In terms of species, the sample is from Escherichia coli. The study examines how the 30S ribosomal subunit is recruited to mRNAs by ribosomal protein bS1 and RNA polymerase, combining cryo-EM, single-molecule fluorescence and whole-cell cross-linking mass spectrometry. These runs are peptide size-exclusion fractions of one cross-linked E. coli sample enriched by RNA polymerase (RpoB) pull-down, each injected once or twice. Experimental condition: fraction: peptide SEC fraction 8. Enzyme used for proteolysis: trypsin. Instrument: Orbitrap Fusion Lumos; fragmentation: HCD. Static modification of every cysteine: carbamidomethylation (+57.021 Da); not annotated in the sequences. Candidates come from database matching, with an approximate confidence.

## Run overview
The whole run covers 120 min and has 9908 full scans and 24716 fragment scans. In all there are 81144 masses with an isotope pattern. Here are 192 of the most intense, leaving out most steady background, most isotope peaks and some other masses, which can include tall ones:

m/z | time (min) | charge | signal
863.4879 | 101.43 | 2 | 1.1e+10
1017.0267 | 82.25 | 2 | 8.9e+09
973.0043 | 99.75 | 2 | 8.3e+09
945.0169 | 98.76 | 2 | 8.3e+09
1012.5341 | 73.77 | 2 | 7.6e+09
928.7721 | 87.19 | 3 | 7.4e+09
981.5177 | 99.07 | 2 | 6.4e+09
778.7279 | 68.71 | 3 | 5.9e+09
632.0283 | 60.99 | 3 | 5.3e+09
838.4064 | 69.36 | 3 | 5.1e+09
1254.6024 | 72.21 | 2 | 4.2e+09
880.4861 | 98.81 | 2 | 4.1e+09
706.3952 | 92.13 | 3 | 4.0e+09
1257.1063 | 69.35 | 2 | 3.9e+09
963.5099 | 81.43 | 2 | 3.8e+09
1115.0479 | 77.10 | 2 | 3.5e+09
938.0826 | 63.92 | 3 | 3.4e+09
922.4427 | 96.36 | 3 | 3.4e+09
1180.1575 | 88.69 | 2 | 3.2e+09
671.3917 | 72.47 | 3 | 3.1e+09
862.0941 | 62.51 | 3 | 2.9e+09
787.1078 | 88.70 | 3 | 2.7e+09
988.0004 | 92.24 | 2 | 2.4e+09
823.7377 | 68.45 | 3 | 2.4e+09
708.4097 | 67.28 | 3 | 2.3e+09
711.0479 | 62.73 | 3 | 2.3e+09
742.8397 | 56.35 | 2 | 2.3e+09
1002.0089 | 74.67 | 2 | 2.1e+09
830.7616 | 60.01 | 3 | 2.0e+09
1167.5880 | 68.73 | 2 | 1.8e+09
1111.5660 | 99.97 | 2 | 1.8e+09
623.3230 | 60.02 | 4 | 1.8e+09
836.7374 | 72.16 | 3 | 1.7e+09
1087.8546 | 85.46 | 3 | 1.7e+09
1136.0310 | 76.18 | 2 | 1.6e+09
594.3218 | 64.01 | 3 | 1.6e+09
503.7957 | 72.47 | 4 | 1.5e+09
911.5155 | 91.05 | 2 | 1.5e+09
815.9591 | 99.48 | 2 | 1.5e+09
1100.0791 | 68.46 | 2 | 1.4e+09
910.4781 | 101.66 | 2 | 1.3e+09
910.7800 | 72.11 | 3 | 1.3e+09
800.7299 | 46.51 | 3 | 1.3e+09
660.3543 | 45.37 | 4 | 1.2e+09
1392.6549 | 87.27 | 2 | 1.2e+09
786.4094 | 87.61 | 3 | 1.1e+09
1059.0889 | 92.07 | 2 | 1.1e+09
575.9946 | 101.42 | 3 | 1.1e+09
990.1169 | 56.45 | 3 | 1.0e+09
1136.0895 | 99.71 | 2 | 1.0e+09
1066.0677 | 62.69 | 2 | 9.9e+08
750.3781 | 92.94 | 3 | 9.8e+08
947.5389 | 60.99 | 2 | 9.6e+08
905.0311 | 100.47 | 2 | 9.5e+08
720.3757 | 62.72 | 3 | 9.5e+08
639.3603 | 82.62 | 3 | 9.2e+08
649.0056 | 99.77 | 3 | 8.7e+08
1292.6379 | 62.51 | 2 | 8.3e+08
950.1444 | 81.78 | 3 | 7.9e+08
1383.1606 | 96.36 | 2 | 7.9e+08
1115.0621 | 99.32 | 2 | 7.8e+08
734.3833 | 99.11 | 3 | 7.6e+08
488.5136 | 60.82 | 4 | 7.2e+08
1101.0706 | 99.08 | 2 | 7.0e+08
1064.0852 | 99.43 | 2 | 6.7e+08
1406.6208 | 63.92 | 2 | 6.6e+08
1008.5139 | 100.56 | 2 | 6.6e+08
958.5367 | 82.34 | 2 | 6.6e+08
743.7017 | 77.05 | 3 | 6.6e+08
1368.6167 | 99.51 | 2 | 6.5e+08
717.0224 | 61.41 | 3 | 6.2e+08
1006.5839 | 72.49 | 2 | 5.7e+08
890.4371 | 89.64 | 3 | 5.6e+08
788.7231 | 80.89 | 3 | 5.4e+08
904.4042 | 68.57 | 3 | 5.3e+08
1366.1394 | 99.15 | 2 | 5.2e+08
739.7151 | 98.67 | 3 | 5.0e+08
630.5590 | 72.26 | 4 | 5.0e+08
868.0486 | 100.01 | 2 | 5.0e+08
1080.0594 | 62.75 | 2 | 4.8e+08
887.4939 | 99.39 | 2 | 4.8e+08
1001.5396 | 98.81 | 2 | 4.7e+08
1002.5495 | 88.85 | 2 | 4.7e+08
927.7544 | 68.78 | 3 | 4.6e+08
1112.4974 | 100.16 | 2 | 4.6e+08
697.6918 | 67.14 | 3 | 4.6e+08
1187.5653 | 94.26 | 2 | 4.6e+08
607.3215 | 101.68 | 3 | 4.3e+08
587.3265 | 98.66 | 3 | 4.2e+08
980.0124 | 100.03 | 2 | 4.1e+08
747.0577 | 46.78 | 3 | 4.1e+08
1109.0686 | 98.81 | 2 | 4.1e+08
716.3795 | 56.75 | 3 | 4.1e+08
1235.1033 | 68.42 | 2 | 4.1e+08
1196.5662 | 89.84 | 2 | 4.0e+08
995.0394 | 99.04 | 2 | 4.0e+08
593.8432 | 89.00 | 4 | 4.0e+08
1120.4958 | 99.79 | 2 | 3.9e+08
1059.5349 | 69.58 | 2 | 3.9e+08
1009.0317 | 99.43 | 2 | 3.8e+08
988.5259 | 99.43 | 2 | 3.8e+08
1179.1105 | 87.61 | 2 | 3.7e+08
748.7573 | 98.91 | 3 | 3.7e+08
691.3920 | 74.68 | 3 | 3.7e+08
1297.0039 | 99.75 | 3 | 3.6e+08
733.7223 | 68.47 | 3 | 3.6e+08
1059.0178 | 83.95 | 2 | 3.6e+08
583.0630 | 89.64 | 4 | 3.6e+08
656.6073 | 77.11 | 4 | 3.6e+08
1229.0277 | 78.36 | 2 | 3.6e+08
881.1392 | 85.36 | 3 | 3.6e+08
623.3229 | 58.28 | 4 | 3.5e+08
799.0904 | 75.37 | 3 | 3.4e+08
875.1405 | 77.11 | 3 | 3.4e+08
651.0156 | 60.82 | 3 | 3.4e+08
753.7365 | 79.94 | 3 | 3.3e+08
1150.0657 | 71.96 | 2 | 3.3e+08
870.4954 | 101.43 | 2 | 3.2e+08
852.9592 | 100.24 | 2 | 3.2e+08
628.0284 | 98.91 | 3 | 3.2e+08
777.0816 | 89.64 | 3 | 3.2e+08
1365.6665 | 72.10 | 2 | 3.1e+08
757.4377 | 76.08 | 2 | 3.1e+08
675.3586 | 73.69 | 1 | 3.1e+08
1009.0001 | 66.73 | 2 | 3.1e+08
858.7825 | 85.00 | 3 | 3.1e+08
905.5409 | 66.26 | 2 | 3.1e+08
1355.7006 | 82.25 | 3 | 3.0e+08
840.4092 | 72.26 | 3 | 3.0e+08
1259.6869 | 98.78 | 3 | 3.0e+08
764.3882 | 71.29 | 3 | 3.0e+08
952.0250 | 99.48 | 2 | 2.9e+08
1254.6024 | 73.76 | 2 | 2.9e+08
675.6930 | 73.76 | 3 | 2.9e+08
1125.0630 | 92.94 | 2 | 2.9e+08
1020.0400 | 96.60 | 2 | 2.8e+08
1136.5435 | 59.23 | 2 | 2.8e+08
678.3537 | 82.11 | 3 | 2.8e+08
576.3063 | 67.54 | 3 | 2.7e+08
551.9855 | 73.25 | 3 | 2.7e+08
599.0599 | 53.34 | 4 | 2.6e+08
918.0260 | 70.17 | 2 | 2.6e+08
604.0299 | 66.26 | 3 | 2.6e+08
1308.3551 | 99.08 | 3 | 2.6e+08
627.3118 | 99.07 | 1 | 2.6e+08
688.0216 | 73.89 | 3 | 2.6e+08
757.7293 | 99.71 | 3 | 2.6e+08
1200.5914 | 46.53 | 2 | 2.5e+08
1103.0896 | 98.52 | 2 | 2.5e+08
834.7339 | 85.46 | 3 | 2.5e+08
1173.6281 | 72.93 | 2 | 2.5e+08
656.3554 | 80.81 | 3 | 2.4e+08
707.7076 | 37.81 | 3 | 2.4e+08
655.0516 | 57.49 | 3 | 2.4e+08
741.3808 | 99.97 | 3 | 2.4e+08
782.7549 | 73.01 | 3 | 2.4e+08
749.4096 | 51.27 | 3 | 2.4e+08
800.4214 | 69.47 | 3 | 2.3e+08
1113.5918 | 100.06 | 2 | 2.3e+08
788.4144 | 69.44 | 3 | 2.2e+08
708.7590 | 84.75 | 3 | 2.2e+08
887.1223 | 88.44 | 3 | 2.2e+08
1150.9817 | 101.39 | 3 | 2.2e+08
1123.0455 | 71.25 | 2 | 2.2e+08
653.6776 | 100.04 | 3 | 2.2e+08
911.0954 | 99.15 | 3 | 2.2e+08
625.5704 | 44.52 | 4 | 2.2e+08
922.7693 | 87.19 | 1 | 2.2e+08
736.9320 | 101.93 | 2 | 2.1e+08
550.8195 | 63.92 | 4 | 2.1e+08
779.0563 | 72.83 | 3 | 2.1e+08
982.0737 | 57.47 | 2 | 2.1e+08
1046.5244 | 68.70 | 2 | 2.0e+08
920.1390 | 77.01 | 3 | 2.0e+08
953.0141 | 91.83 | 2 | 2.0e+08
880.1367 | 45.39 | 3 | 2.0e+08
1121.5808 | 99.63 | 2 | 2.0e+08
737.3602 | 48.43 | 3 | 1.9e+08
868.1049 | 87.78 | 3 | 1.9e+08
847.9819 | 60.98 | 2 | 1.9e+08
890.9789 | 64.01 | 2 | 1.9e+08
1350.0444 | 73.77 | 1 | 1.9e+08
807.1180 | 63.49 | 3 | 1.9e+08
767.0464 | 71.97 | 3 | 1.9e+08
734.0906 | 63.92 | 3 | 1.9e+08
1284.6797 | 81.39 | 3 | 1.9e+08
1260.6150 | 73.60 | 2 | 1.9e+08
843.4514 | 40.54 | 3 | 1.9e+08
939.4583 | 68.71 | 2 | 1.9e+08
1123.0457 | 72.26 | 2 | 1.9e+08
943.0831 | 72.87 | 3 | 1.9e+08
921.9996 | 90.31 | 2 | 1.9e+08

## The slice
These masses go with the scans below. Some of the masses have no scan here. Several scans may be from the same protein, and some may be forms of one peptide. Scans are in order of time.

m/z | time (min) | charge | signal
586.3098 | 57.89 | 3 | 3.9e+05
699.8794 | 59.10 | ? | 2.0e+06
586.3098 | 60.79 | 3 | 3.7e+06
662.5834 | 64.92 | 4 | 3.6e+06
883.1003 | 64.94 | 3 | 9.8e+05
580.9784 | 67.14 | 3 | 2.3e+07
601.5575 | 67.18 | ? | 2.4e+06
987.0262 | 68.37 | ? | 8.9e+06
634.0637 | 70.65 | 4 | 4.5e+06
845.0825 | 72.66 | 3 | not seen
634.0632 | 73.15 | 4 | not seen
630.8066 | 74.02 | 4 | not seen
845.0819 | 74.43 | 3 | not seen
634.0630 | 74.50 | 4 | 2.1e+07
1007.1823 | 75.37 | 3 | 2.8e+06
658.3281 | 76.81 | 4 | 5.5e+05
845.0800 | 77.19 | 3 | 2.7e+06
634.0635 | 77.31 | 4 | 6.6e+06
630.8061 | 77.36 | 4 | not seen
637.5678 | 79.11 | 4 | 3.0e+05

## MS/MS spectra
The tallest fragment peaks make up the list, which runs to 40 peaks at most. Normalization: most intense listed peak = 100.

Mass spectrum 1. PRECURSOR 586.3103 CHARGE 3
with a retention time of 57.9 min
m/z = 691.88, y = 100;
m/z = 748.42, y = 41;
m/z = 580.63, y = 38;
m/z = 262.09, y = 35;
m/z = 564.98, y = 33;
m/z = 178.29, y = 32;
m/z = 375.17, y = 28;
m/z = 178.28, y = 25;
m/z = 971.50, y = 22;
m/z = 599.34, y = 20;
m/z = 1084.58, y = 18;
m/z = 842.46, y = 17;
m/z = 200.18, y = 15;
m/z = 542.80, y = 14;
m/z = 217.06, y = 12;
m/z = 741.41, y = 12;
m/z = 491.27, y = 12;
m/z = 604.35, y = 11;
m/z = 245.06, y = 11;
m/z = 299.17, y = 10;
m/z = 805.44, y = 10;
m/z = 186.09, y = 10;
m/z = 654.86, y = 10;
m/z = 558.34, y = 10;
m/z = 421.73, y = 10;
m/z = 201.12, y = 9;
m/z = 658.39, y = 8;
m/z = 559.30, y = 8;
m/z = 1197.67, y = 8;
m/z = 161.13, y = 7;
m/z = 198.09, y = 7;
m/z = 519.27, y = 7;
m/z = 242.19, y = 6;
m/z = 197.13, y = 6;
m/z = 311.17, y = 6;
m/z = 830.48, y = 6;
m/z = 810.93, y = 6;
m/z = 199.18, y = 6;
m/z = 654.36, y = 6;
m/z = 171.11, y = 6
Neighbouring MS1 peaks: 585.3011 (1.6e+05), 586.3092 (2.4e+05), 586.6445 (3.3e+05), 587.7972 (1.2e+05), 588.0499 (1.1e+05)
Suggested sequence: not identified

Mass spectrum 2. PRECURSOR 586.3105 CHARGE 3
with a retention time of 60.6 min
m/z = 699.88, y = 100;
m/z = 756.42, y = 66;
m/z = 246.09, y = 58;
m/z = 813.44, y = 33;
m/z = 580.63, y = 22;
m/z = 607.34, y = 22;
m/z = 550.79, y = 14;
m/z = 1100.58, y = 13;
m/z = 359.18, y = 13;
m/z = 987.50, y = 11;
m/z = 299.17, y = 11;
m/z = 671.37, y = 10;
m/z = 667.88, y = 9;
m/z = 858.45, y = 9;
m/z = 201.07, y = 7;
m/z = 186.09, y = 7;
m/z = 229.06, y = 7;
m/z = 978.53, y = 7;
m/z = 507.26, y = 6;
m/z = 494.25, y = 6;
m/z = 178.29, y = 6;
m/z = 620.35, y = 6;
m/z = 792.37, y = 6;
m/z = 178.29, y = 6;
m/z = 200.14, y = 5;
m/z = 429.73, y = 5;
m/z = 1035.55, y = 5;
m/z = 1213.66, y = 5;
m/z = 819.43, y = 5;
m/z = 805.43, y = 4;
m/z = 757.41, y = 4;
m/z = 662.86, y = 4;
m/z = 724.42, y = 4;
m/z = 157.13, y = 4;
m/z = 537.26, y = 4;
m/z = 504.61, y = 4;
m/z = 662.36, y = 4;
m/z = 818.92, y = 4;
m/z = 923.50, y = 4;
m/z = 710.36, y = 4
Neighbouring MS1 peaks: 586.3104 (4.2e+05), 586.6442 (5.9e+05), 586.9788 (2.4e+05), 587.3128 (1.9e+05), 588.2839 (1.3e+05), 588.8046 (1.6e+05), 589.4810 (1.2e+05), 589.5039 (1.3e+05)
Suggested sequence: no peptide assigned

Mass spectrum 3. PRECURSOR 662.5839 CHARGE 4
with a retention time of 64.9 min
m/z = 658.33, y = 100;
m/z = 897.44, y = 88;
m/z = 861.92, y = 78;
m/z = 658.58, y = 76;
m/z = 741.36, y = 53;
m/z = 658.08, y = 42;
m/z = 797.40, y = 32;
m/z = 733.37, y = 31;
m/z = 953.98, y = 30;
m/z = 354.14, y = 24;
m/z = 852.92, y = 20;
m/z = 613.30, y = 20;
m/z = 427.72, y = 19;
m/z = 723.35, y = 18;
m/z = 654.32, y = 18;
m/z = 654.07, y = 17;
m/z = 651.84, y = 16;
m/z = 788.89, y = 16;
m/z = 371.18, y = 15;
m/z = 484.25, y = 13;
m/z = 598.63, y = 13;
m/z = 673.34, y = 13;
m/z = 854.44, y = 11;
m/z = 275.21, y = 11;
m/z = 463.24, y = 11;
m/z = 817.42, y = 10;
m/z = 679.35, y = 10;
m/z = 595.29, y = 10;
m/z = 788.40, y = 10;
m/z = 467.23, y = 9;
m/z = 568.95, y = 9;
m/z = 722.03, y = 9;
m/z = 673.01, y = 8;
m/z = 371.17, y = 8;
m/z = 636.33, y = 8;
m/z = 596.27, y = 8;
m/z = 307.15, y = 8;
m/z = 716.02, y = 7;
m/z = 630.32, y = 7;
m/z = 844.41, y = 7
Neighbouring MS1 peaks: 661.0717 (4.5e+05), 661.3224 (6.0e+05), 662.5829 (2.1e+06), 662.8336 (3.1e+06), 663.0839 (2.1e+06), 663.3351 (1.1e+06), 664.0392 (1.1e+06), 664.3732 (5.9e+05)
Suggested sequence: QNQLEQLAEQYDELKHEFEKK [0.99]
From: DNA-directed RNA polymerase subunit beta (rpoB, P0A8V4)
Annotation:
ion	m/z
y2+	275.21
y6+	817.42
y10++	651.84
y11++	733.37
y12++	797.40
y13++	861.92
y14++	897.44
y14+++	598.63
y15++	953.98
y15+++	636.33
y17+++	722.03
b3+	371.17
b4+	484.25
b5+	613.30
b6+	741.36
b7+	854.44
y12-H2O++	788.40
y12-NH3++	788.89
y13-H2O++	852.92
b3-NH3+	354.14
b4-NH3+	467.23
b5-H2O+	595.29
b5-NH3+	596.27
b6-H2O+	723.35
precursor-H2O++++	658.08
precursor-NH3++++	658.33
precursor-NH3++++ isotope	658.58

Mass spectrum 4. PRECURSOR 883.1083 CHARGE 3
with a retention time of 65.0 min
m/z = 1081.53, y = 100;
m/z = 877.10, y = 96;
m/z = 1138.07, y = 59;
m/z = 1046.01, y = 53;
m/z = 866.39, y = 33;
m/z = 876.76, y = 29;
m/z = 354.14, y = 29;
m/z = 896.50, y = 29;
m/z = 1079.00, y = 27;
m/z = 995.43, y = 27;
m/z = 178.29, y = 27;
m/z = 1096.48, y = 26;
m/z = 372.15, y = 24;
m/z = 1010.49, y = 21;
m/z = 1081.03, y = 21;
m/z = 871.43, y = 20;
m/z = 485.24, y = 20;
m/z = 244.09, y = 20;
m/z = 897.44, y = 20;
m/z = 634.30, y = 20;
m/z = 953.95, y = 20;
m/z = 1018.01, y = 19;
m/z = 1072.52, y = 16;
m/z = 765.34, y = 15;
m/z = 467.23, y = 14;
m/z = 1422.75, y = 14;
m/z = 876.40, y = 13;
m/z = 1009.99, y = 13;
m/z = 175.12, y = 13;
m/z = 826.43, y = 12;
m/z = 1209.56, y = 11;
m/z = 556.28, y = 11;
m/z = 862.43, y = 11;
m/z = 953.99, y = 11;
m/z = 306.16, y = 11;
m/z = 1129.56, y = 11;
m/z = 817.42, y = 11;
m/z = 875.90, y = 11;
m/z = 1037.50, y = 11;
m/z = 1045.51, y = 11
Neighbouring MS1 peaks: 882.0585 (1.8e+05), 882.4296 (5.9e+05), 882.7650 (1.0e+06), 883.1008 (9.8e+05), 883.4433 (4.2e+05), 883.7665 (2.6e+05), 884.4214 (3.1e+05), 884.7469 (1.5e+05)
Same neutral mass as scan 3, in a different charge state and at about the same time. Recurring here: scan 3's y6+, y14++ and y15++.
Suggested sequence: QNQLEQLAEQYDELKHEFEKK [0.60]; or something unlisted [0.40]
From: DNA-directed RNA polymerase subunit beta (rpoB, P0A8V4), if the peptide is right
Annotation:
ion	m/z
y6+	817.42
y14++	897.44
y15++	953.99
y16++	1018.01
b3-NH3+	354.14
b4-NH3+	467.23
b9-NH3+	1037.50
precursor-H2O+++	877.10
Further peaks fit a co-eluting peptide: DGAQLAALRPEVAEQTETMEQAMR, 3+, precursor 882.43. Ions: y1+ 175.12, b3+ 244.09, y2+ 306.16, b4+ 372.15, b5+ 485.24, b6+ 556.28, y5+ 634.30, y6+ 765.34, y7+ 866.39, b9+ 896.50, y8+ 995.43, y9+ 1096.48

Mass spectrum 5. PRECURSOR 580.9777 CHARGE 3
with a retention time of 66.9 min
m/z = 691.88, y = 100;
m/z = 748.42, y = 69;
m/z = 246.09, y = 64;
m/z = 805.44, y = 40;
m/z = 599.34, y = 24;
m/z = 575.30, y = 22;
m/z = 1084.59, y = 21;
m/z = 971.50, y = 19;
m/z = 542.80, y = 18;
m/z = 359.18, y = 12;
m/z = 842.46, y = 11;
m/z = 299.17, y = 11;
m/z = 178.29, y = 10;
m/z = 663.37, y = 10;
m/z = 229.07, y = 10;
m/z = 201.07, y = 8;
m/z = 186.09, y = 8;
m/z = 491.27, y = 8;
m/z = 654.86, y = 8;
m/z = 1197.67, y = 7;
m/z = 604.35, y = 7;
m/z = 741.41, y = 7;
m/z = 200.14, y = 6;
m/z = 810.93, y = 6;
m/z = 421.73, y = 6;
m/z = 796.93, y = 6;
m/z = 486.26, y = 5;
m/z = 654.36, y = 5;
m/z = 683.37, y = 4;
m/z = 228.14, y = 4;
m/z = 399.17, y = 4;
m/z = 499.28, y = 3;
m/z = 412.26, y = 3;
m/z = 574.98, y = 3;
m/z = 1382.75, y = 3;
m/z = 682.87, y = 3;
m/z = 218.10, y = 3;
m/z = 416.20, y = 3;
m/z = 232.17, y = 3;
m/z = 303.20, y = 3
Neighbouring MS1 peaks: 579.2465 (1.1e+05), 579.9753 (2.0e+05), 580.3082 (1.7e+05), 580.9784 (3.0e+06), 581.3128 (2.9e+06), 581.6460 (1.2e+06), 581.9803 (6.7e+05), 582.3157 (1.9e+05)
Suggested sequence: none found

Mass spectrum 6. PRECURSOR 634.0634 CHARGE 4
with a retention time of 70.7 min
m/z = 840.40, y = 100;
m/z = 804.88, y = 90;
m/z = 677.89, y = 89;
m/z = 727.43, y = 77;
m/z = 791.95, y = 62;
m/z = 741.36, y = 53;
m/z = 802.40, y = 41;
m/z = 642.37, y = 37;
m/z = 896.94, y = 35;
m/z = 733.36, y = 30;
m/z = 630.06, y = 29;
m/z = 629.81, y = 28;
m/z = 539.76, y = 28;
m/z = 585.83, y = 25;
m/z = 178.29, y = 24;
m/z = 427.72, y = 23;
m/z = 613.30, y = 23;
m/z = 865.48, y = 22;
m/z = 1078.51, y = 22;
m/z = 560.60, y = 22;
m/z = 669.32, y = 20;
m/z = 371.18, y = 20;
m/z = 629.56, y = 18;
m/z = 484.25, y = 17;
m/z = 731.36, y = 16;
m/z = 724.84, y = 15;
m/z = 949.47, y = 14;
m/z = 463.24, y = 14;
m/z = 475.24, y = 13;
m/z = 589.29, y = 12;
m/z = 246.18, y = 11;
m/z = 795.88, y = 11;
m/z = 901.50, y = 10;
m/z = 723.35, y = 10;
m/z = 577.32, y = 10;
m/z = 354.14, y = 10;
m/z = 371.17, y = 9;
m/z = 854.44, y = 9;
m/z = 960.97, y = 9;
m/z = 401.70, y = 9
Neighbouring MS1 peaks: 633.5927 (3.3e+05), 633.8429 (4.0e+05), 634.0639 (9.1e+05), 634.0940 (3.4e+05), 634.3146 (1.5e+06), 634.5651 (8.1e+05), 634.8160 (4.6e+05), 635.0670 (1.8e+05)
Suggested sequence: QNQLEQLAE(me)QYDELKHEFEK [0.40]; or something unlisted [0.60]
From: DNA-directed RNA polymerase subunit beta (rpoB, P0A8V4), if the peptide is right
Annotation:
ion	m/z
y10++	669.32
y11++	733.36
y12++	804.88
y13++	840.40
y13+++	560.60
y14++	896.94
y15++	960.97
y19+++	802.40
b3+	371.17
b4+	484.25
b5+	613.30
b6+	741.36
b7+	854.44
y11-NH3++	724.84
y12-H2O++	795.88
b3-NH3+	354.14
b6-H2O+	723.35
precursor-H2O++++	629.56
precursor-NH3++++	629.81
precursor-NH3++++ isotope	630.06

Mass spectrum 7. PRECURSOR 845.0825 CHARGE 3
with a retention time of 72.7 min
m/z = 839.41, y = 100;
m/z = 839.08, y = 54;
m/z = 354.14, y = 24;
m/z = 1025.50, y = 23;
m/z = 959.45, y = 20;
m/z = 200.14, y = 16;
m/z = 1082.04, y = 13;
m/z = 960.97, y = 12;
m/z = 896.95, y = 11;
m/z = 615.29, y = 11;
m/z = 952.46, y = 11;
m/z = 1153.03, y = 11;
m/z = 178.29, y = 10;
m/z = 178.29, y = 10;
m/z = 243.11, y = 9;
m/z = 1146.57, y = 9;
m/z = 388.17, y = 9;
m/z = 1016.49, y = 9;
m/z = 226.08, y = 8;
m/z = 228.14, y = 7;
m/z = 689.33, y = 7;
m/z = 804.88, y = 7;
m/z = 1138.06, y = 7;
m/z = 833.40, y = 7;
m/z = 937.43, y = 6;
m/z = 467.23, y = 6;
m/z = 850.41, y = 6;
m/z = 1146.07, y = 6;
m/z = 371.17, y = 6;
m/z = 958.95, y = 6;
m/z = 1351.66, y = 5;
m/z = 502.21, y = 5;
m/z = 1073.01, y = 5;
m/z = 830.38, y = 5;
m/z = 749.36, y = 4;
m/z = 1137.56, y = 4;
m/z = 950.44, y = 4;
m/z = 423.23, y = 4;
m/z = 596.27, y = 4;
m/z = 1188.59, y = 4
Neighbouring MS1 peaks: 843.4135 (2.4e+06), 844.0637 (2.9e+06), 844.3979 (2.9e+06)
Compared with scan 3, this peptide measures about 114.08 Da lighter. Recurring here: scan 3's b3+. Moved by the same mass, divided by the ion's charge: that scan's y13++ to 804.88 (y12++ here), y15++ to 896.95 (y14++ here).
Suggested sequence: QNQLEQLAEQYDE(me)LKHEFEK [0.55]; or QNQLEQLAEQYD(me)ELKHEFEK [0.20]; or QNQLEQLAEQYDELK(me)HEFEK [0.05]; or something unlisted [0.20]
From: DNA-directed RNA polymerase subunit beta (rpoB, P0A8V4)
Annotation (first sequence):
ion	m/z
y3+	423.23
y5+	689.33
y9+	1188.59
y10+	1351.66
y12++	804.88
y14++	896.95
y15++	960.97
y16++	1025.50
y17++	1082.04
y18++	1146.07
b2+	243.11
b3+	371.17
y15-NH3++	952.46
y16-H2O++	1016.49
y18-NH3++	1137.56
b2-NH3+	226.08
b3-NH3+	354.14
b4-NH3+	467.23
b5-NH3+	596.27
precursor-H2O+++	839.08
precursor-NH3+++	839.41
y18-NH3++ isotope	1138.06
y18++ isotope	1146.57

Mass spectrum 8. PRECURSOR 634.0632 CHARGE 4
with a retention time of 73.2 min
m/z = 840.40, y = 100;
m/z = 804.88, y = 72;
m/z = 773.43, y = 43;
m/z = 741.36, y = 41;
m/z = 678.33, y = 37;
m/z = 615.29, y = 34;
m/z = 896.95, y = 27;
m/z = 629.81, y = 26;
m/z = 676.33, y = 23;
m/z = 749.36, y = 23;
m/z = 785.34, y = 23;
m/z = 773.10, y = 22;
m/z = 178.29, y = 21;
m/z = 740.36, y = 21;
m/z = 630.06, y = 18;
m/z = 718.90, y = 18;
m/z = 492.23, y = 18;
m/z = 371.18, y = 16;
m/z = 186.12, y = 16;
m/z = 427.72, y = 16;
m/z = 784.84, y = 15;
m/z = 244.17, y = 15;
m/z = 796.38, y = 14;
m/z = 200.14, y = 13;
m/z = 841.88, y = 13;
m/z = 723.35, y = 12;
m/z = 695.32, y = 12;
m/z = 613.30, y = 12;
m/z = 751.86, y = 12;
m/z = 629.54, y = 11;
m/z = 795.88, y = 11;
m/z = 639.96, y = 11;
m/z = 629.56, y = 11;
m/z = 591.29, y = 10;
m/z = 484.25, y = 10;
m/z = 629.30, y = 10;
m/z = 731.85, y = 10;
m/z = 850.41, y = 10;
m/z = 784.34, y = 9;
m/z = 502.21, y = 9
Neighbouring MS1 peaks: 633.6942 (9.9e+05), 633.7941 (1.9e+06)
Suggested sequence: unassigned

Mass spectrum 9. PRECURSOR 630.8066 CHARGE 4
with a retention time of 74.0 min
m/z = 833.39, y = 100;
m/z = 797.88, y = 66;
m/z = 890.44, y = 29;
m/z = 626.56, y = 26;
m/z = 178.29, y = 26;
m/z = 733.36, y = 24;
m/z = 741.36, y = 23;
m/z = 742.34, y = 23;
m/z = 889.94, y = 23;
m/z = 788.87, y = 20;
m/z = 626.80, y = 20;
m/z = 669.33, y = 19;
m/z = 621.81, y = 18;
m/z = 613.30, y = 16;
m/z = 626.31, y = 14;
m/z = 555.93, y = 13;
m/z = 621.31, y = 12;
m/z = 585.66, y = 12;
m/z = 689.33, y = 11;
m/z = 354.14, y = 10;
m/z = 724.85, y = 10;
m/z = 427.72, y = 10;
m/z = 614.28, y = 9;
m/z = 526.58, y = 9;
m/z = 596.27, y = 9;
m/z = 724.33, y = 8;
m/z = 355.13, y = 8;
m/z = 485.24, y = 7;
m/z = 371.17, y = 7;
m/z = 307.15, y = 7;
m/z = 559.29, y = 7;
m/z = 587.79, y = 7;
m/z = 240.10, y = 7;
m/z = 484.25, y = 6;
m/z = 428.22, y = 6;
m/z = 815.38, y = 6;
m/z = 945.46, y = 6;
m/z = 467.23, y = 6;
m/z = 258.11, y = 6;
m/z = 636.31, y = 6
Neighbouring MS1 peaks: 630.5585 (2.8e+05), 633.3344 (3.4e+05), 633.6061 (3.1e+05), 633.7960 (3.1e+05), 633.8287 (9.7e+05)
Suggested sequence: QNQLEQLAEQYDELKHEFEK isolated at M+1 [0.35]; or QN(deam)QLEQLAEQYDELKHEFEK [0.20]; or QNQLEQ(deam)LAEQYDELKHEFEK [0.15]; or Q(deam)NQLEQLAEQYDELKHEFEK [0.15]; or something unlisted [0.15]
From: DNA-directed RNA polymerase subunit beta (rpoB, P0A8V4), if the peptide is right
Annotation (first sequence):
ion	m/z
y5+	689.33
y9++	587.79
y10++	669.33
y11++	733.36
y12++	797.88
y13++	833.39
y13+++	555.93
y14++	889.94
y15+++	636.31
b3+	371.17
b4+	484.25
b5+	613.30
b6+	741.36
y11-NH3++	724.85
y12-H2O++	788.87
y15-NH3++	945.46
b3-NH3+	354.14
b4-NH3+	467.23
b5-NH3+	596.27
b6-NH3+	724.33
precursor-NH3++++	626.31
EQ-H2O internal	240.10
EQ internal	258.11
NQLE internal	485.24
precursor-NH3++++ isotope	626.56
precursor-NH3++++ 2nd isotope	626.80
y14++ isotope	890.44

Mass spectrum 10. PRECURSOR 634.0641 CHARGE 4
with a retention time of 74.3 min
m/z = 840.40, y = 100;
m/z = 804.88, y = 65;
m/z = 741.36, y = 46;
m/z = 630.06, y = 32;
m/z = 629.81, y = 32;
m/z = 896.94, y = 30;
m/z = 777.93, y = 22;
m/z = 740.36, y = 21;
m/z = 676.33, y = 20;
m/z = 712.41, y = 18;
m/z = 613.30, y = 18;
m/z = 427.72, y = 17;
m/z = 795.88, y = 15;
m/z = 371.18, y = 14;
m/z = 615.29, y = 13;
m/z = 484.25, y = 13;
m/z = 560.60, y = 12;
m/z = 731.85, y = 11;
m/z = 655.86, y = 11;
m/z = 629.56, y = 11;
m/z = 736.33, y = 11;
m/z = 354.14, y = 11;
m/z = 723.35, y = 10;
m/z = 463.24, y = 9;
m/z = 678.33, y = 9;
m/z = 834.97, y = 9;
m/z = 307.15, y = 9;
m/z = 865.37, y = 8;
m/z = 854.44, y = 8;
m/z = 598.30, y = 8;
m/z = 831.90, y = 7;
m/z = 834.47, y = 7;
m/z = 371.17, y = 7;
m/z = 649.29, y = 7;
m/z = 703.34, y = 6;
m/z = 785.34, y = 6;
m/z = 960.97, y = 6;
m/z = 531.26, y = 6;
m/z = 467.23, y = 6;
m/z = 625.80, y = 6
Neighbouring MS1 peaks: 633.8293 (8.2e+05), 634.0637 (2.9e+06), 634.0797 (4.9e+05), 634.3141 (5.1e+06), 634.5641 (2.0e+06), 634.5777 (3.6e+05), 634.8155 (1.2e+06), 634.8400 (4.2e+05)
Suggested sequence: QNQLEQLAEQYDELKHE(me)FEK [0.20]; or QNQLEQLAEQYDELKHEFE(me)K [0.20]; or something unlisted [0.60]
From: DNA-directed RNA polymerase subunit beta (rpoB, P0A8V4), if the peptide is right
Annotation (first sequence):
ion	m/z
y5+	703.34
y10++	676.33
y11++	740.36
y12++	804.88
y13++	840.40
y13+++	560.60
y14++	896.94
y14+++	598.30
y15++	960.97
b3+	371.17
b4+	484.25
b5+	613.30
b6+	741.36
b7+	854.44
y11-NH3++	731.85
y12-H2O++	795.88
y13-NH3++	831.90
b3-NH3+	354.14
b4-NH3+	467.23
b6-H2O+	723.35
precursor-H2O++++	629.56
precursor-NH3++++	629.81
precursor-NH3++++ isotope	630.06

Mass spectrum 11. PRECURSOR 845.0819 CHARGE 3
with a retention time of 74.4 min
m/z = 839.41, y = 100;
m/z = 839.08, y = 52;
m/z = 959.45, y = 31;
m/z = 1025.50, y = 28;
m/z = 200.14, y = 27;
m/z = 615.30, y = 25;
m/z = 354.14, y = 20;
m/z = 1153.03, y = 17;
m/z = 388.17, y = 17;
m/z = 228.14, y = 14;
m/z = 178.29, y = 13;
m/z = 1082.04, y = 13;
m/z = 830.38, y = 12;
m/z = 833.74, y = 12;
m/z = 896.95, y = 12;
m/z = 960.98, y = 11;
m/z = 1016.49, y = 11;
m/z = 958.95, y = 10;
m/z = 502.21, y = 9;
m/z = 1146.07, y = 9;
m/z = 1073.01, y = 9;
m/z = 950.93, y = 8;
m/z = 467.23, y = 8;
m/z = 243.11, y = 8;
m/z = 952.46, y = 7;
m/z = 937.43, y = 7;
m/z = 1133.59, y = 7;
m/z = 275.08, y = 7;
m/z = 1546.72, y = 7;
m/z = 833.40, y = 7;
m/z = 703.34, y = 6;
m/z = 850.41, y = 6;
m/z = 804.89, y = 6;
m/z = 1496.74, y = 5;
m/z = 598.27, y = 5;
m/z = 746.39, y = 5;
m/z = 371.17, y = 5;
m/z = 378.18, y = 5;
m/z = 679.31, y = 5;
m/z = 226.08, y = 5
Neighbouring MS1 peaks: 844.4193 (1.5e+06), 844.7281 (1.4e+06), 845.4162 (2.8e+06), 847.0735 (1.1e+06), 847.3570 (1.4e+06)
Suggested sequence: QNQLEQLAEQYDELKHEFE(me)K [0.20]; or QNQLEQLAEQYDELKHE(me)FEK [0.20]; or something unlisted [0.60]
From: DNA-directed RNA polymerase subunit beta (rpoB, P0A8V4), if the peptide is right
Annotation (first sequence):
ion	m/z
y5+	703.34
y12++	804.89
y14++	896.95
y15++	960.98
y16++	1025.50
y17++	1082.04
y18++	1146.07
b2+	243.11
b3+	371.17
y15-NH3++	952.46
y16-H2O++	1016.49
b2-NH3+	226.08
b3-NH3+	354.14
b4-NH3+	467.23
precursor-H2O+++	839.08
precursor-NH3+++	839.41

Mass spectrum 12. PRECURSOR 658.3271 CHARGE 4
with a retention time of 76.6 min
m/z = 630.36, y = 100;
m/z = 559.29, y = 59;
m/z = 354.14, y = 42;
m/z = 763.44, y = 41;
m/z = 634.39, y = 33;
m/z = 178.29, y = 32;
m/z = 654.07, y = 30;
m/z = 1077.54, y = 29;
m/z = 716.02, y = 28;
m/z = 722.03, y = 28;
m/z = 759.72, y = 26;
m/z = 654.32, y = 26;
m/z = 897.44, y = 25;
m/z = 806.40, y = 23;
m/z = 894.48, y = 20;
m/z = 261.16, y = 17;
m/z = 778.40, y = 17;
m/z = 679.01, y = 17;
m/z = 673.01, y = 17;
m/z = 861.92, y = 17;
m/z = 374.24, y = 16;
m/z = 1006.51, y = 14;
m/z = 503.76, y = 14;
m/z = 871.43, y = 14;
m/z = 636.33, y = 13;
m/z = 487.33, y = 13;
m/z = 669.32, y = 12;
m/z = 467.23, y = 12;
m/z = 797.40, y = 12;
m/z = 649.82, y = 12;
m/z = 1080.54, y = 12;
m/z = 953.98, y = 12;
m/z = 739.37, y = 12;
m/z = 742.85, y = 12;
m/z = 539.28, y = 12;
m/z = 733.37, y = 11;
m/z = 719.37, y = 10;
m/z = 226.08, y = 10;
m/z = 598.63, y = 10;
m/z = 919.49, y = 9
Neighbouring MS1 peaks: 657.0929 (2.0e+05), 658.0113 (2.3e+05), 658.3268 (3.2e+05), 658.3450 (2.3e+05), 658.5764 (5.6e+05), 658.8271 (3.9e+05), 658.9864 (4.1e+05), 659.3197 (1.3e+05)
Against scan 3, the neutral mass is about 17.03 Da lighter. Shared peaks include scan 3's y11++, y12++, y13++, y14++, y14+++, y15++, y15+++ and y17+++. Shifted by that mass: scan 3's b3+ to 354.14, b4+ to 467.23.
Suggested sequence: (pyro)-QNQLEQLAEQYDELKHEFEKK [0.90]
From: DNA-directed RNA polymerase subunit beta (rpoB, P0A8V4)
Annotation:
ion	m/z
y11++	733.37
y12++	797.40
y13++	861.92
y14++	897.44
y14+++	598.63
y15++	953.98
y15+++	636.33
y16+++	679.01
y17+++	722.03
y18+++	759.72
b2+	226.08
b3+	354.14
b4+	467.23
precursor-NH3++++	654.07
precursor-NH3++++ isotope	654.32
Further peaks fit a co-eluting peptide: IIHPMGEIDAMEFLINK, 3+, precursor 657.68. Ions: y2+ 261.16, y3+ 374.24, y4+ 487.33, y5+ 634.39, y6+ 763.44, b7+ 778.40, y7+ 894.48, b9+ 1006.51, b10+ 1077.54, y9+ 1080.54

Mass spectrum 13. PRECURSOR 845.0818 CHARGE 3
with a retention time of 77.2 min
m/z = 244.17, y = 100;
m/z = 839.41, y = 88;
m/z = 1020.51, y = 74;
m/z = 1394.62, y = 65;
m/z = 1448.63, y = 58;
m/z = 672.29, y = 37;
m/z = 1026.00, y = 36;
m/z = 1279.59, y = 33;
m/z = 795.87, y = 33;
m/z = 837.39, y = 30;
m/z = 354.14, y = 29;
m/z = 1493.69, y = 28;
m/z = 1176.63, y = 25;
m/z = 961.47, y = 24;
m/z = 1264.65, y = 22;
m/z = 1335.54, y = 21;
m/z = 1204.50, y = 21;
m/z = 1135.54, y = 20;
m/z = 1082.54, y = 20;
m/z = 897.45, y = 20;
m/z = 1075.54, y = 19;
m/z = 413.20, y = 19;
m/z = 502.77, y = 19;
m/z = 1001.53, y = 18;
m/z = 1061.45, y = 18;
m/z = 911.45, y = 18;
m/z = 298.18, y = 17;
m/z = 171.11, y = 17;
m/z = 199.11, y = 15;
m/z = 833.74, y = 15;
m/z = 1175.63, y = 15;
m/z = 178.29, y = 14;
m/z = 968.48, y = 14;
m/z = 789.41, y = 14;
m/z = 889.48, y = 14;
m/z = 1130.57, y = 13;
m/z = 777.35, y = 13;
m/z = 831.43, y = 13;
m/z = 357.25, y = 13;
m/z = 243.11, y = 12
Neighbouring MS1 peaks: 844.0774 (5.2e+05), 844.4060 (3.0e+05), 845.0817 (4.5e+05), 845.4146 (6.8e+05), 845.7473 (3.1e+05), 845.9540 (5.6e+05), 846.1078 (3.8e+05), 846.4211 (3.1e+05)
Suggested sequence: QNQLEQLAEQYDELKHEFE(me)K [0.15]; or QNQLEQLAEQYDELKHE(me)FEK [0.15]; or something unlisted [0.70]
From: DNA-directed RNA polymerase subunit beta (rpoB, P0A8V4), if the peptide is right
Annotation (first sequence):
ion	m/z
y6+	831.43
b2+	243.11
y12-H2O++	795.87
b3-NH3+	354.14
precursor-NH3+++	839.41

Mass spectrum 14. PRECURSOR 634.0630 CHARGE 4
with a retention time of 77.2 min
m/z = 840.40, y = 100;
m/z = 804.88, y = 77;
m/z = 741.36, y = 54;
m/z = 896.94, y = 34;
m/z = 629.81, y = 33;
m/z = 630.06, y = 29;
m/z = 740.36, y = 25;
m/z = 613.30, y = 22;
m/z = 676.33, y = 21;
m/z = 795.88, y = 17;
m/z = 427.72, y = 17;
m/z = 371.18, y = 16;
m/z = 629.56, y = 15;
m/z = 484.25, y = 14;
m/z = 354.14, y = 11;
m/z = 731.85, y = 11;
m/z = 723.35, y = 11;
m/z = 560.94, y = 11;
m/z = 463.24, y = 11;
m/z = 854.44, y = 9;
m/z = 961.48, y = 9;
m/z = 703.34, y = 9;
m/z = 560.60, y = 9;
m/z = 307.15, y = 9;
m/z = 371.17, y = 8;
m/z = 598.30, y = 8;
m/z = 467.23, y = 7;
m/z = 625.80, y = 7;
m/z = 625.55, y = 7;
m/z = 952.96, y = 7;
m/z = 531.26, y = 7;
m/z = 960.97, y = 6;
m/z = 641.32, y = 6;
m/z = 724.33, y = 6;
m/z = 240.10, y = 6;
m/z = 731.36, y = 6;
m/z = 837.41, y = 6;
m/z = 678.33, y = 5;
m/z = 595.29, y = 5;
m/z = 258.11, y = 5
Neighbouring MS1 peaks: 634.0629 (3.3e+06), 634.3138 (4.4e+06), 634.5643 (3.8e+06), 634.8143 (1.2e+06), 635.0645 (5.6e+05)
Suggested sequence: QNQLEQLAEQYDELKHE(me)FEK [0.20]; or QNQLEQLAEQYDELKHEFE(me)K [0.20]; or something unlisted [0.60]
From: DNA-directed RNA polymerase subunit beta (rpoB, P0A8V4), if the peptide is right
Annotation (first sequence):
ion	m/z
y5+	703.34
y10++	676.33
y11++	740.36
y12++	804.88
y13++	840.40
y13+++	560.60
y14++	896.94
y14+++	598.30
y15++	960.97
b3+	371.17
b4+	484.25
b5+	613.30
b6+	741.36
b7+	854.44
y11-H2O++	731.36
y11-NH3++	731.85
y12-H2O++	795.88
b3-NH3+	354.14
b4-NH3+	467.23
b5-H2O+	595.29
b6-H2O+	723.35
b6-NH3+	724.33
b7-NH3+	837.41
precursor-H2O++++	629.56
precursor-NH3++++	629.81
EQ-H2O internal	240.10
EQ internal	258.11
y13+++ isotope	560.94
precursor-NH3++++ isotope	630.06
y15++ isotope	961.48

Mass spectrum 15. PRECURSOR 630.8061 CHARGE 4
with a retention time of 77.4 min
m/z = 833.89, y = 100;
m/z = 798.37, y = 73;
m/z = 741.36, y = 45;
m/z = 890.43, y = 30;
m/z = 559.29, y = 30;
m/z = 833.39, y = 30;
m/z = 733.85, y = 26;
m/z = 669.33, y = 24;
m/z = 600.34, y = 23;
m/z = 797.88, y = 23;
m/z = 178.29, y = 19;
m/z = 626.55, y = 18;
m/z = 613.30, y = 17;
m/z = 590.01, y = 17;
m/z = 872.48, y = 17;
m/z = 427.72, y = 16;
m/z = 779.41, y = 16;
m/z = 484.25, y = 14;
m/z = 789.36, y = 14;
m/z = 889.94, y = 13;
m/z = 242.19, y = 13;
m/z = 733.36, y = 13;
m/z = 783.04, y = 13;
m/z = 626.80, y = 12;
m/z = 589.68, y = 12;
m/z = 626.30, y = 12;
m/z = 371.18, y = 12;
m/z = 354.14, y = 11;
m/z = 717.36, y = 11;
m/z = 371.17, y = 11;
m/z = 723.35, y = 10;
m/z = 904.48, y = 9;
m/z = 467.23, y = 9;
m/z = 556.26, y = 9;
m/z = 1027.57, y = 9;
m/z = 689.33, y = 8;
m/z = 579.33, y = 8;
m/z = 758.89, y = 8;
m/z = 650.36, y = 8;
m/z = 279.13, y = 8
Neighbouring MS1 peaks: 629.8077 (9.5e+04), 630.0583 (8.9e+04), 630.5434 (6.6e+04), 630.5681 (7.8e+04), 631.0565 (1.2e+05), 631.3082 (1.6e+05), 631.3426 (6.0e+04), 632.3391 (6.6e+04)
Relative to scan 3, the neutral mass is about 127.11 Da lighter. The peaks in common include that scan's b3+, b4+, b5+ and b6+. Moved by the same mass, divided by the ion's charge: that scan's y12++ to 733.85 (y11++ here), y13++ to 798.37 (y12++ here), y14++ to 833.89 (y13++ here), y14+++ to 556.26 (y13+++ here), y15++ to 890.43 (y14++ here).
Suggested sequence: QNQLEQLAEQ(deam)YDELKHEFEK [0.80]; or QNQLEQLAEQYDELKHEFEK isolated at M+1 [0.05]; or something unlisted [0.15]
From: DNA-directed RNA polymerase subunit beta (rpoB, P0A8V4)
Annotation (first sequence):
ion	m/z
y5+	689.33
y10++	669.33
y11++	733.85
y12++	798.37
y13++	833.89
y13+++	556.26
y14++	890.43
y17+++	717.36
b3+	371.17
b4+	484.25
b5+	613.30
b6+	741.36
y12-H2O++	789.36
b3-NH3+	354.14
b4-NH3+	467.23
b6-H2O+	723.35
precursor-H2O++++	626.30
precursor-NH3++++	626.55
LK internal	242.19
precursor-NH3++++ isotope	626.80

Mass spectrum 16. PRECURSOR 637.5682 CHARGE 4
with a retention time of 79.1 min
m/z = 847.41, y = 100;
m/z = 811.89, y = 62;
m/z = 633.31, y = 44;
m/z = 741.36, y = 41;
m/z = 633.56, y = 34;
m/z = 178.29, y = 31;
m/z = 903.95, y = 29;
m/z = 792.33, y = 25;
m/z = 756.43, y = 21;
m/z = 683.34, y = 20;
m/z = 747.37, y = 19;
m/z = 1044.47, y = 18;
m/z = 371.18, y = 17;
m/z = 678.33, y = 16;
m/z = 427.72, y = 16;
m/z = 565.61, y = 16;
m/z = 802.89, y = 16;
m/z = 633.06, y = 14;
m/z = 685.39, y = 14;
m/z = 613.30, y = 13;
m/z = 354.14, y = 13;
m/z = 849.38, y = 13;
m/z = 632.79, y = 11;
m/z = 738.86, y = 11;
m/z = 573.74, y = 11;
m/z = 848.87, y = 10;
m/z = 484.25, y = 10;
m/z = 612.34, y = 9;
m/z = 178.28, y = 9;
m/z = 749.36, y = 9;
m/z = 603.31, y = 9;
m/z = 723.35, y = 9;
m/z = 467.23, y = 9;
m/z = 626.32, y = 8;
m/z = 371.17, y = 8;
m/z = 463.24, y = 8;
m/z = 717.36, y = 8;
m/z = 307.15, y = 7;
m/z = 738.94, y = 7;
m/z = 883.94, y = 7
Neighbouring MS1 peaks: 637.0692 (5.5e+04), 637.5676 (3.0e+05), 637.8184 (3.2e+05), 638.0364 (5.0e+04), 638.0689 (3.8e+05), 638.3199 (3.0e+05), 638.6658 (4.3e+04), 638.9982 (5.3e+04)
Suggested sequence: QNQLEQLAEQYDELKHE(me)FE(me)K [0.30]; or something unlisted [0.70]
From: DNA-directed RNA polymerase subunit beta (rpoB, P0A8V4), if the peptide is right
Annotation:
ion	m/z
y5+	717.36
y10++	683.34
y11++	747.37
y12++	811.89
y13++	847.41
y14++	903.95
b3+	371.17
b4+	484.25
b5+	613.30
b6+	741.36
y11-NH3++	738.86
y12-H2O++	802.89
b3-NH3+	354.14
b4-NH3+	467.23
b6-H2O+	723.35
precursor-H2O++++	633.06
precursor-NH3++++	633.31
precursor-NH3++++ isotope	633.56

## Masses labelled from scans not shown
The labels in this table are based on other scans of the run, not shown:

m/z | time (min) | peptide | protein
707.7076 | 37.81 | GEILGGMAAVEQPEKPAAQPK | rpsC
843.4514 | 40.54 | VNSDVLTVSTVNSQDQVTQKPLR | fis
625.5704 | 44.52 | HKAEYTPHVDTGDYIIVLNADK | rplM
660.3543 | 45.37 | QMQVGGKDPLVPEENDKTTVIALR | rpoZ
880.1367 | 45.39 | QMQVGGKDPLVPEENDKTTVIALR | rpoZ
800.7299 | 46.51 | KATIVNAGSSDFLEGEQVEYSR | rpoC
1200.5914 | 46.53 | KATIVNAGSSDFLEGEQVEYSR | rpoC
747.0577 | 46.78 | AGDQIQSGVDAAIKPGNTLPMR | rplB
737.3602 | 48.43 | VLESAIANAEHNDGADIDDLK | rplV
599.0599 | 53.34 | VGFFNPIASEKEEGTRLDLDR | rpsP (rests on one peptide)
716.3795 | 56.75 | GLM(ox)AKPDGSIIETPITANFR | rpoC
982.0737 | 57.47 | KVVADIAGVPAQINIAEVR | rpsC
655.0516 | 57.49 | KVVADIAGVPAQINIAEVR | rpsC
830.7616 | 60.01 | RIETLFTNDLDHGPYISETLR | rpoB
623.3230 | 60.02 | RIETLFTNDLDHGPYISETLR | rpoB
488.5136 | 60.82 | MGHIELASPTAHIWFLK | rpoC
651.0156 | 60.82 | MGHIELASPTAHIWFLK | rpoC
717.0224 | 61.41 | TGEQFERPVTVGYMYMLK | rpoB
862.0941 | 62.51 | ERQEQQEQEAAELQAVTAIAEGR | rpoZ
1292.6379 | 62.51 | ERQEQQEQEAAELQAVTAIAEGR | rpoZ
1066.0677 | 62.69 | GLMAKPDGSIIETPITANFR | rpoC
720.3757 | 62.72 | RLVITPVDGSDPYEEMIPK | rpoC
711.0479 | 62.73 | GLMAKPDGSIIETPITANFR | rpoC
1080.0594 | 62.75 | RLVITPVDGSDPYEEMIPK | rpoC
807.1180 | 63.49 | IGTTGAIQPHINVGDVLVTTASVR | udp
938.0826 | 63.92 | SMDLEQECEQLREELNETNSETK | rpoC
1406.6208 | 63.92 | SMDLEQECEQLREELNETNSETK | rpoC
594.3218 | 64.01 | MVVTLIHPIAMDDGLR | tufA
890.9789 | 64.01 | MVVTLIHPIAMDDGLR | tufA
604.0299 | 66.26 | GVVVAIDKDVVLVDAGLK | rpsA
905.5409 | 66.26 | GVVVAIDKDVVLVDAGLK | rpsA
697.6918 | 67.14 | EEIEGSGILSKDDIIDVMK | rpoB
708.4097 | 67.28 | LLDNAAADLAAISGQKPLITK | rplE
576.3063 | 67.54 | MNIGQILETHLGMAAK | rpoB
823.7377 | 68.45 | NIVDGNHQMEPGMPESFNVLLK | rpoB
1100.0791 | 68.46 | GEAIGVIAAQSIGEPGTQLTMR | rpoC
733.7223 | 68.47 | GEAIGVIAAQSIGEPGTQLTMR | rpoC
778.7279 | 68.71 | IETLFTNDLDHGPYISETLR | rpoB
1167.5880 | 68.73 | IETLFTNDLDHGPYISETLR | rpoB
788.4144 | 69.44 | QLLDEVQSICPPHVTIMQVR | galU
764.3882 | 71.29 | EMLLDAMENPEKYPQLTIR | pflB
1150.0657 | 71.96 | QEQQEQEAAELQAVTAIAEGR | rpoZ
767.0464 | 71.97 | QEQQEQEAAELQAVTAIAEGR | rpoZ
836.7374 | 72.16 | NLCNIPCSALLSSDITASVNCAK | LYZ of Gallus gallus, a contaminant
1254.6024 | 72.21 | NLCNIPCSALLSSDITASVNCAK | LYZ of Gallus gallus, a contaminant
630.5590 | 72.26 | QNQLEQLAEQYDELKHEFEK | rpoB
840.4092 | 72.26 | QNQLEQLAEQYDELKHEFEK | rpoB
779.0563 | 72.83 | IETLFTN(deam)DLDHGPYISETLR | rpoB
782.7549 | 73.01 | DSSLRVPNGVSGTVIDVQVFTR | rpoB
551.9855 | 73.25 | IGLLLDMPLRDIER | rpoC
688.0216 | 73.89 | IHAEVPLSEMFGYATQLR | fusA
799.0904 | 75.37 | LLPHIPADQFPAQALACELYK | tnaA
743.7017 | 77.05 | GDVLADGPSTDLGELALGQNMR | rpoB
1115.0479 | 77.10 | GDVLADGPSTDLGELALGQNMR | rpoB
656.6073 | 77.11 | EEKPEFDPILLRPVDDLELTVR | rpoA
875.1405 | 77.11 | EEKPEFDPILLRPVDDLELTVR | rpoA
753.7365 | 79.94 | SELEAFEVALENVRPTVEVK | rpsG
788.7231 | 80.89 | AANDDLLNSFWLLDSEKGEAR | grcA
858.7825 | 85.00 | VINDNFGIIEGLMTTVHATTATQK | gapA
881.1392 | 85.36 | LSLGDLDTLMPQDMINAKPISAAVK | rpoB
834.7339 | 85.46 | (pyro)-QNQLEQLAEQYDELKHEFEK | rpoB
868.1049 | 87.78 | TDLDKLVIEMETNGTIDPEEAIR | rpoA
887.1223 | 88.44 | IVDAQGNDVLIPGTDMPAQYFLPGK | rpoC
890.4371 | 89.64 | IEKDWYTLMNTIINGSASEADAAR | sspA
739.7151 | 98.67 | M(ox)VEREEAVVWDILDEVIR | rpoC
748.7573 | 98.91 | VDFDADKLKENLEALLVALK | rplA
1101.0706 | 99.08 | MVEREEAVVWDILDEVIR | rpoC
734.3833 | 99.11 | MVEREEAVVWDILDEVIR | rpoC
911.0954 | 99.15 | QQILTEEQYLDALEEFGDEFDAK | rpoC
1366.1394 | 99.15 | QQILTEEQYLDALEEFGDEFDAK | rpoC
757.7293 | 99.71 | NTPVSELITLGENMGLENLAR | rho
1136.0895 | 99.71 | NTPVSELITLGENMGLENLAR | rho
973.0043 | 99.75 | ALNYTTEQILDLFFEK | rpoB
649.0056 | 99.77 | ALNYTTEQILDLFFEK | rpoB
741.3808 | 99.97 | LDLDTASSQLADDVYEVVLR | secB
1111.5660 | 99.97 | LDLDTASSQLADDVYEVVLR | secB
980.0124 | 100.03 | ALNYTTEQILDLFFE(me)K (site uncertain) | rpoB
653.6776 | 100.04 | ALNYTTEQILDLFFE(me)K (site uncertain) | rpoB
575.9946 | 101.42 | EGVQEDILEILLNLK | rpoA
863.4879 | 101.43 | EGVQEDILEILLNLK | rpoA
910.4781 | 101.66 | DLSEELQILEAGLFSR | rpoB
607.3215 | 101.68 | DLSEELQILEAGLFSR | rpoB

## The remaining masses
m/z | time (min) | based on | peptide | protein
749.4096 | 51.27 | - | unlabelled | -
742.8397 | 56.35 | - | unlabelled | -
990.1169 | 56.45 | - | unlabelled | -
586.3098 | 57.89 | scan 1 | unlabelled | -
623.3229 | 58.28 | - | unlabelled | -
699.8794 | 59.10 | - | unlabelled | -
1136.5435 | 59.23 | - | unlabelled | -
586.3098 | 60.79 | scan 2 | unlabelled | -
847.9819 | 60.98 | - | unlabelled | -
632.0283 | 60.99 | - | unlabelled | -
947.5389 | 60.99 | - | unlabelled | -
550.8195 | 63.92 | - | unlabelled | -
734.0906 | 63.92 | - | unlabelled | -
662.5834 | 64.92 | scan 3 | QNQLEQLAEQYDELKHEFEKK | rpoB
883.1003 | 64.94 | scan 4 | QNQLEQLAEQYDELKHEFEKK (uncertain) | rpoB, if the peptide is right
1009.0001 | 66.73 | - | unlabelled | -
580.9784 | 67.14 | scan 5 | unlabelled | -
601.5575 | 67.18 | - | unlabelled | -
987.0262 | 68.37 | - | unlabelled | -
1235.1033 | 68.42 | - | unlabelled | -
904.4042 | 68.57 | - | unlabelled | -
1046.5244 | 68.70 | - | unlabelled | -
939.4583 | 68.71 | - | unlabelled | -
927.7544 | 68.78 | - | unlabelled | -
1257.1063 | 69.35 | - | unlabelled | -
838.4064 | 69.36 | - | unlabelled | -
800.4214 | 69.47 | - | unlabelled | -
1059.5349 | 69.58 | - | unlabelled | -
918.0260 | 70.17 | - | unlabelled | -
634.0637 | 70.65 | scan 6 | QNQLEQLAE(me)QYDELKHEFEK (only a guess) | rpoB, if the peptide is right
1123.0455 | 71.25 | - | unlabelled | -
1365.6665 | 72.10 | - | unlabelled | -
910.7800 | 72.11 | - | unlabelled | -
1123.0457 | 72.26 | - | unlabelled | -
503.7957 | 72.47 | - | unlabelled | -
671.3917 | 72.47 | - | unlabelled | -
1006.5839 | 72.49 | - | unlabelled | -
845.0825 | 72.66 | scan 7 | QNQLEQLAEQYDE(me)LKHEFEK (site uncertain) | rpoB
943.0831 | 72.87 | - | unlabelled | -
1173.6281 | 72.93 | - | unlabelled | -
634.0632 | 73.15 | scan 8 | unlabelled | -
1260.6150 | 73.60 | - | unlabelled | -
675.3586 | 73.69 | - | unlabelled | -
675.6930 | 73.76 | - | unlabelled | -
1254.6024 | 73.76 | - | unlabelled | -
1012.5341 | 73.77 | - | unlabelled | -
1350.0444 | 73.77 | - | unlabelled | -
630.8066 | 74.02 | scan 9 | QNQLEQLAEQYDELKHEFEK isolated at M+1 (only a guess) | rpoB, if the peptide is right
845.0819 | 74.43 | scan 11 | QNQLEQLAEQYDELKHEFE(me)K (only a guess) | rpoB, if the peptide is right
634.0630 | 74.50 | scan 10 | QNQLEQLAEQYDELKHE(me)FEK (only a guess) | rpoB, if the peptide is right
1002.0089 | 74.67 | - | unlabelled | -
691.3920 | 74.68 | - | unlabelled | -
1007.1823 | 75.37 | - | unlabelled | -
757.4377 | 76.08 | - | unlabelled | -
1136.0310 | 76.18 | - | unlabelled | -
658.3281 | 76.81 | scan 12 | (pyro)-QNQLEQLAEQYDELKHEFEKK | rpoB
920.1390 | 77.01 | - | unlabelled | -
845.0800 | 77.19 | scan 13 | QNQLEQLAEQYDELKHEFE(me)K (only a guess) | rpoB, if the peptide is right
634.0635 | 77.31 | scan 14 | QNQLEQLAEQYDELKHE(me)FEK (only a guess) | rpoB, if the peptide is right
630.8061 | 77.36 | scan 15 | QNQLEQLAEQ(deam)YDELKHEFEK (uncertain) | rpoB
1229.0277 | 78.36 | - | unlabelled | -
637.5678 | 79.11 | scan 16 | QNQLEQLAEQYDELKHE(me)FE(me)K (only a guess) | rpoB, if the peptide is right
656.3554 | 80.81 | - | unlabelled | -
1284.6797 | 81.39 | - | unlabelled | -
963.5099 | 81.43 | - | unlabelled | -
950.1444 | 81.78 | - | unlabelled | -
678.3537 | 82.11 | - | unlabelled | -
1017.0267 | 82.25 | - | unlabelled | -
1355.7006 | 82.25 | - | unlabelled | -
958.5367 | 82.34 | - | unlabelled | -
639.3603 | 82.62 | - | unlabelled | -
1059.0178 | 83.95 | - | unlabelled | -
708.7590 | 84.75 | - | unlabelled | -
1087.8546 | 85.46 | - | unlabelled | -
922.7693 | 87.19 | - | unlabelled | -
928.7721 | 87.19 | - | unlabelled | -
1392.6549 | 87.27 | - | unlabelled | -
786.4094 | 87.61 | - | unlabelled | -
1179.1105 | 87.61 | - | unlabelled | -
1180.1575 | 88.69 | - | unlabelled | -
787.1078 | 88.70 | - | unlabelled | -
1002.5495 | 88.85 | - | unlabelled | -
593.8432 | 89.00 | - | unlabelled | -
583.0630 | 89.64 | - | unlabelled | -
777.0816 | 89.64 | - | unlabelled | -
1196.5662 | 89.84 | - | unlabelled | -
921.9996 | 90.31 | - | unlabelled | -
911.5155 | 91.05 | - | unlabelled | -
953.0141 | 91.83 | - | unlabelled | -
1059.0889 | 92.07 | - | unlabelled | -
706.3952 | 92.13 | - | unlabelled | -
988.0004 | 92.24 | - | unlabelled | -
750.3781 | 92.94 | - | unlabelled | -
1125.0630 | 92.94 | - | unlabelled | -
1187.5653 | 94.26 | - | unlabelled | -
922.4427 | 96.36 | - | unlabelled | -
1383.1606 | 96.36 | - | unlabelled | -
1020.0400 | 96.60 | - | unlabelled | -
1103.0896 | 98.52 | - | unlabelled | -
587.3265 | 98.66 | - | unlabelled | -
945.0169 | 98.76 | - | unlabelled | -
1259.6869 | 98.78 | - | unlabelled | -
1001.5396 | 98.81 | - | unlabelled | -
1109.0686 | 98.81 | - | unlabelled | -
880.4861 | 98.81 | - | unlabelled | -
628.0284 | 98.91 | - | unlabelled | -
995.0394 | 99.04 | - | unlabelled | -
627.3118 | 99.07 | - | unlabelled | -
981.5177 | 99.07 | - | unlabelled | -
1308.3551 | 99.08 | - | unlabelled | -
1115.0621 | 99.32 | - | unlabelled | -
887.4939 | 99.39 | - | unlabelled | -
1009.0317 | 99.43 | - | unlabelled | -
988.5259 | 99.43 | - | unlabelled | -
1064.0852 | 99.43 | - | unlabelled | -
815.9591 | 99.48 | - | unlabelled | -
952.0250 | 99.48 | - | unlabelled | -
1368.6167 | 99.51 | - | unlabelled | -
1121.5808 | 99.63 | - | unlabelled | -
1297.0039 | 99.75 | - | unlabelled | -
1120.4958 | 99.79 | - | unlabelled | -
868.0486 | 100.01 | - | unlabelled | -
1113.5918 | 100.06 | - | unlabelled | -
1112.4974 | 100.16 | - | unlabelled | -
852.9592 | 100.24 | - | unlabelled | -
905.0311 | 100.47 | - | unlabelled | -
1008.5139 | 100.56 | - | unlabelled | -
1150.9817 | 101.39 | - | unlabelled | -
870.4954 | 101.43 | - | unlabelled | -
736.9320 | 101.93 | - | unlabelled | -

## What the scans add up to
- Scans 3, 7, 12 and 15: 2 peptides of DNA-directed RNA polymerase subunit beta (rpoB, P0A8V4). These scans cover residues 1008-1028 of its 1342 residues. Scans 4, 6, 9, 10, 11, 13, 14 and 16 may belong here too.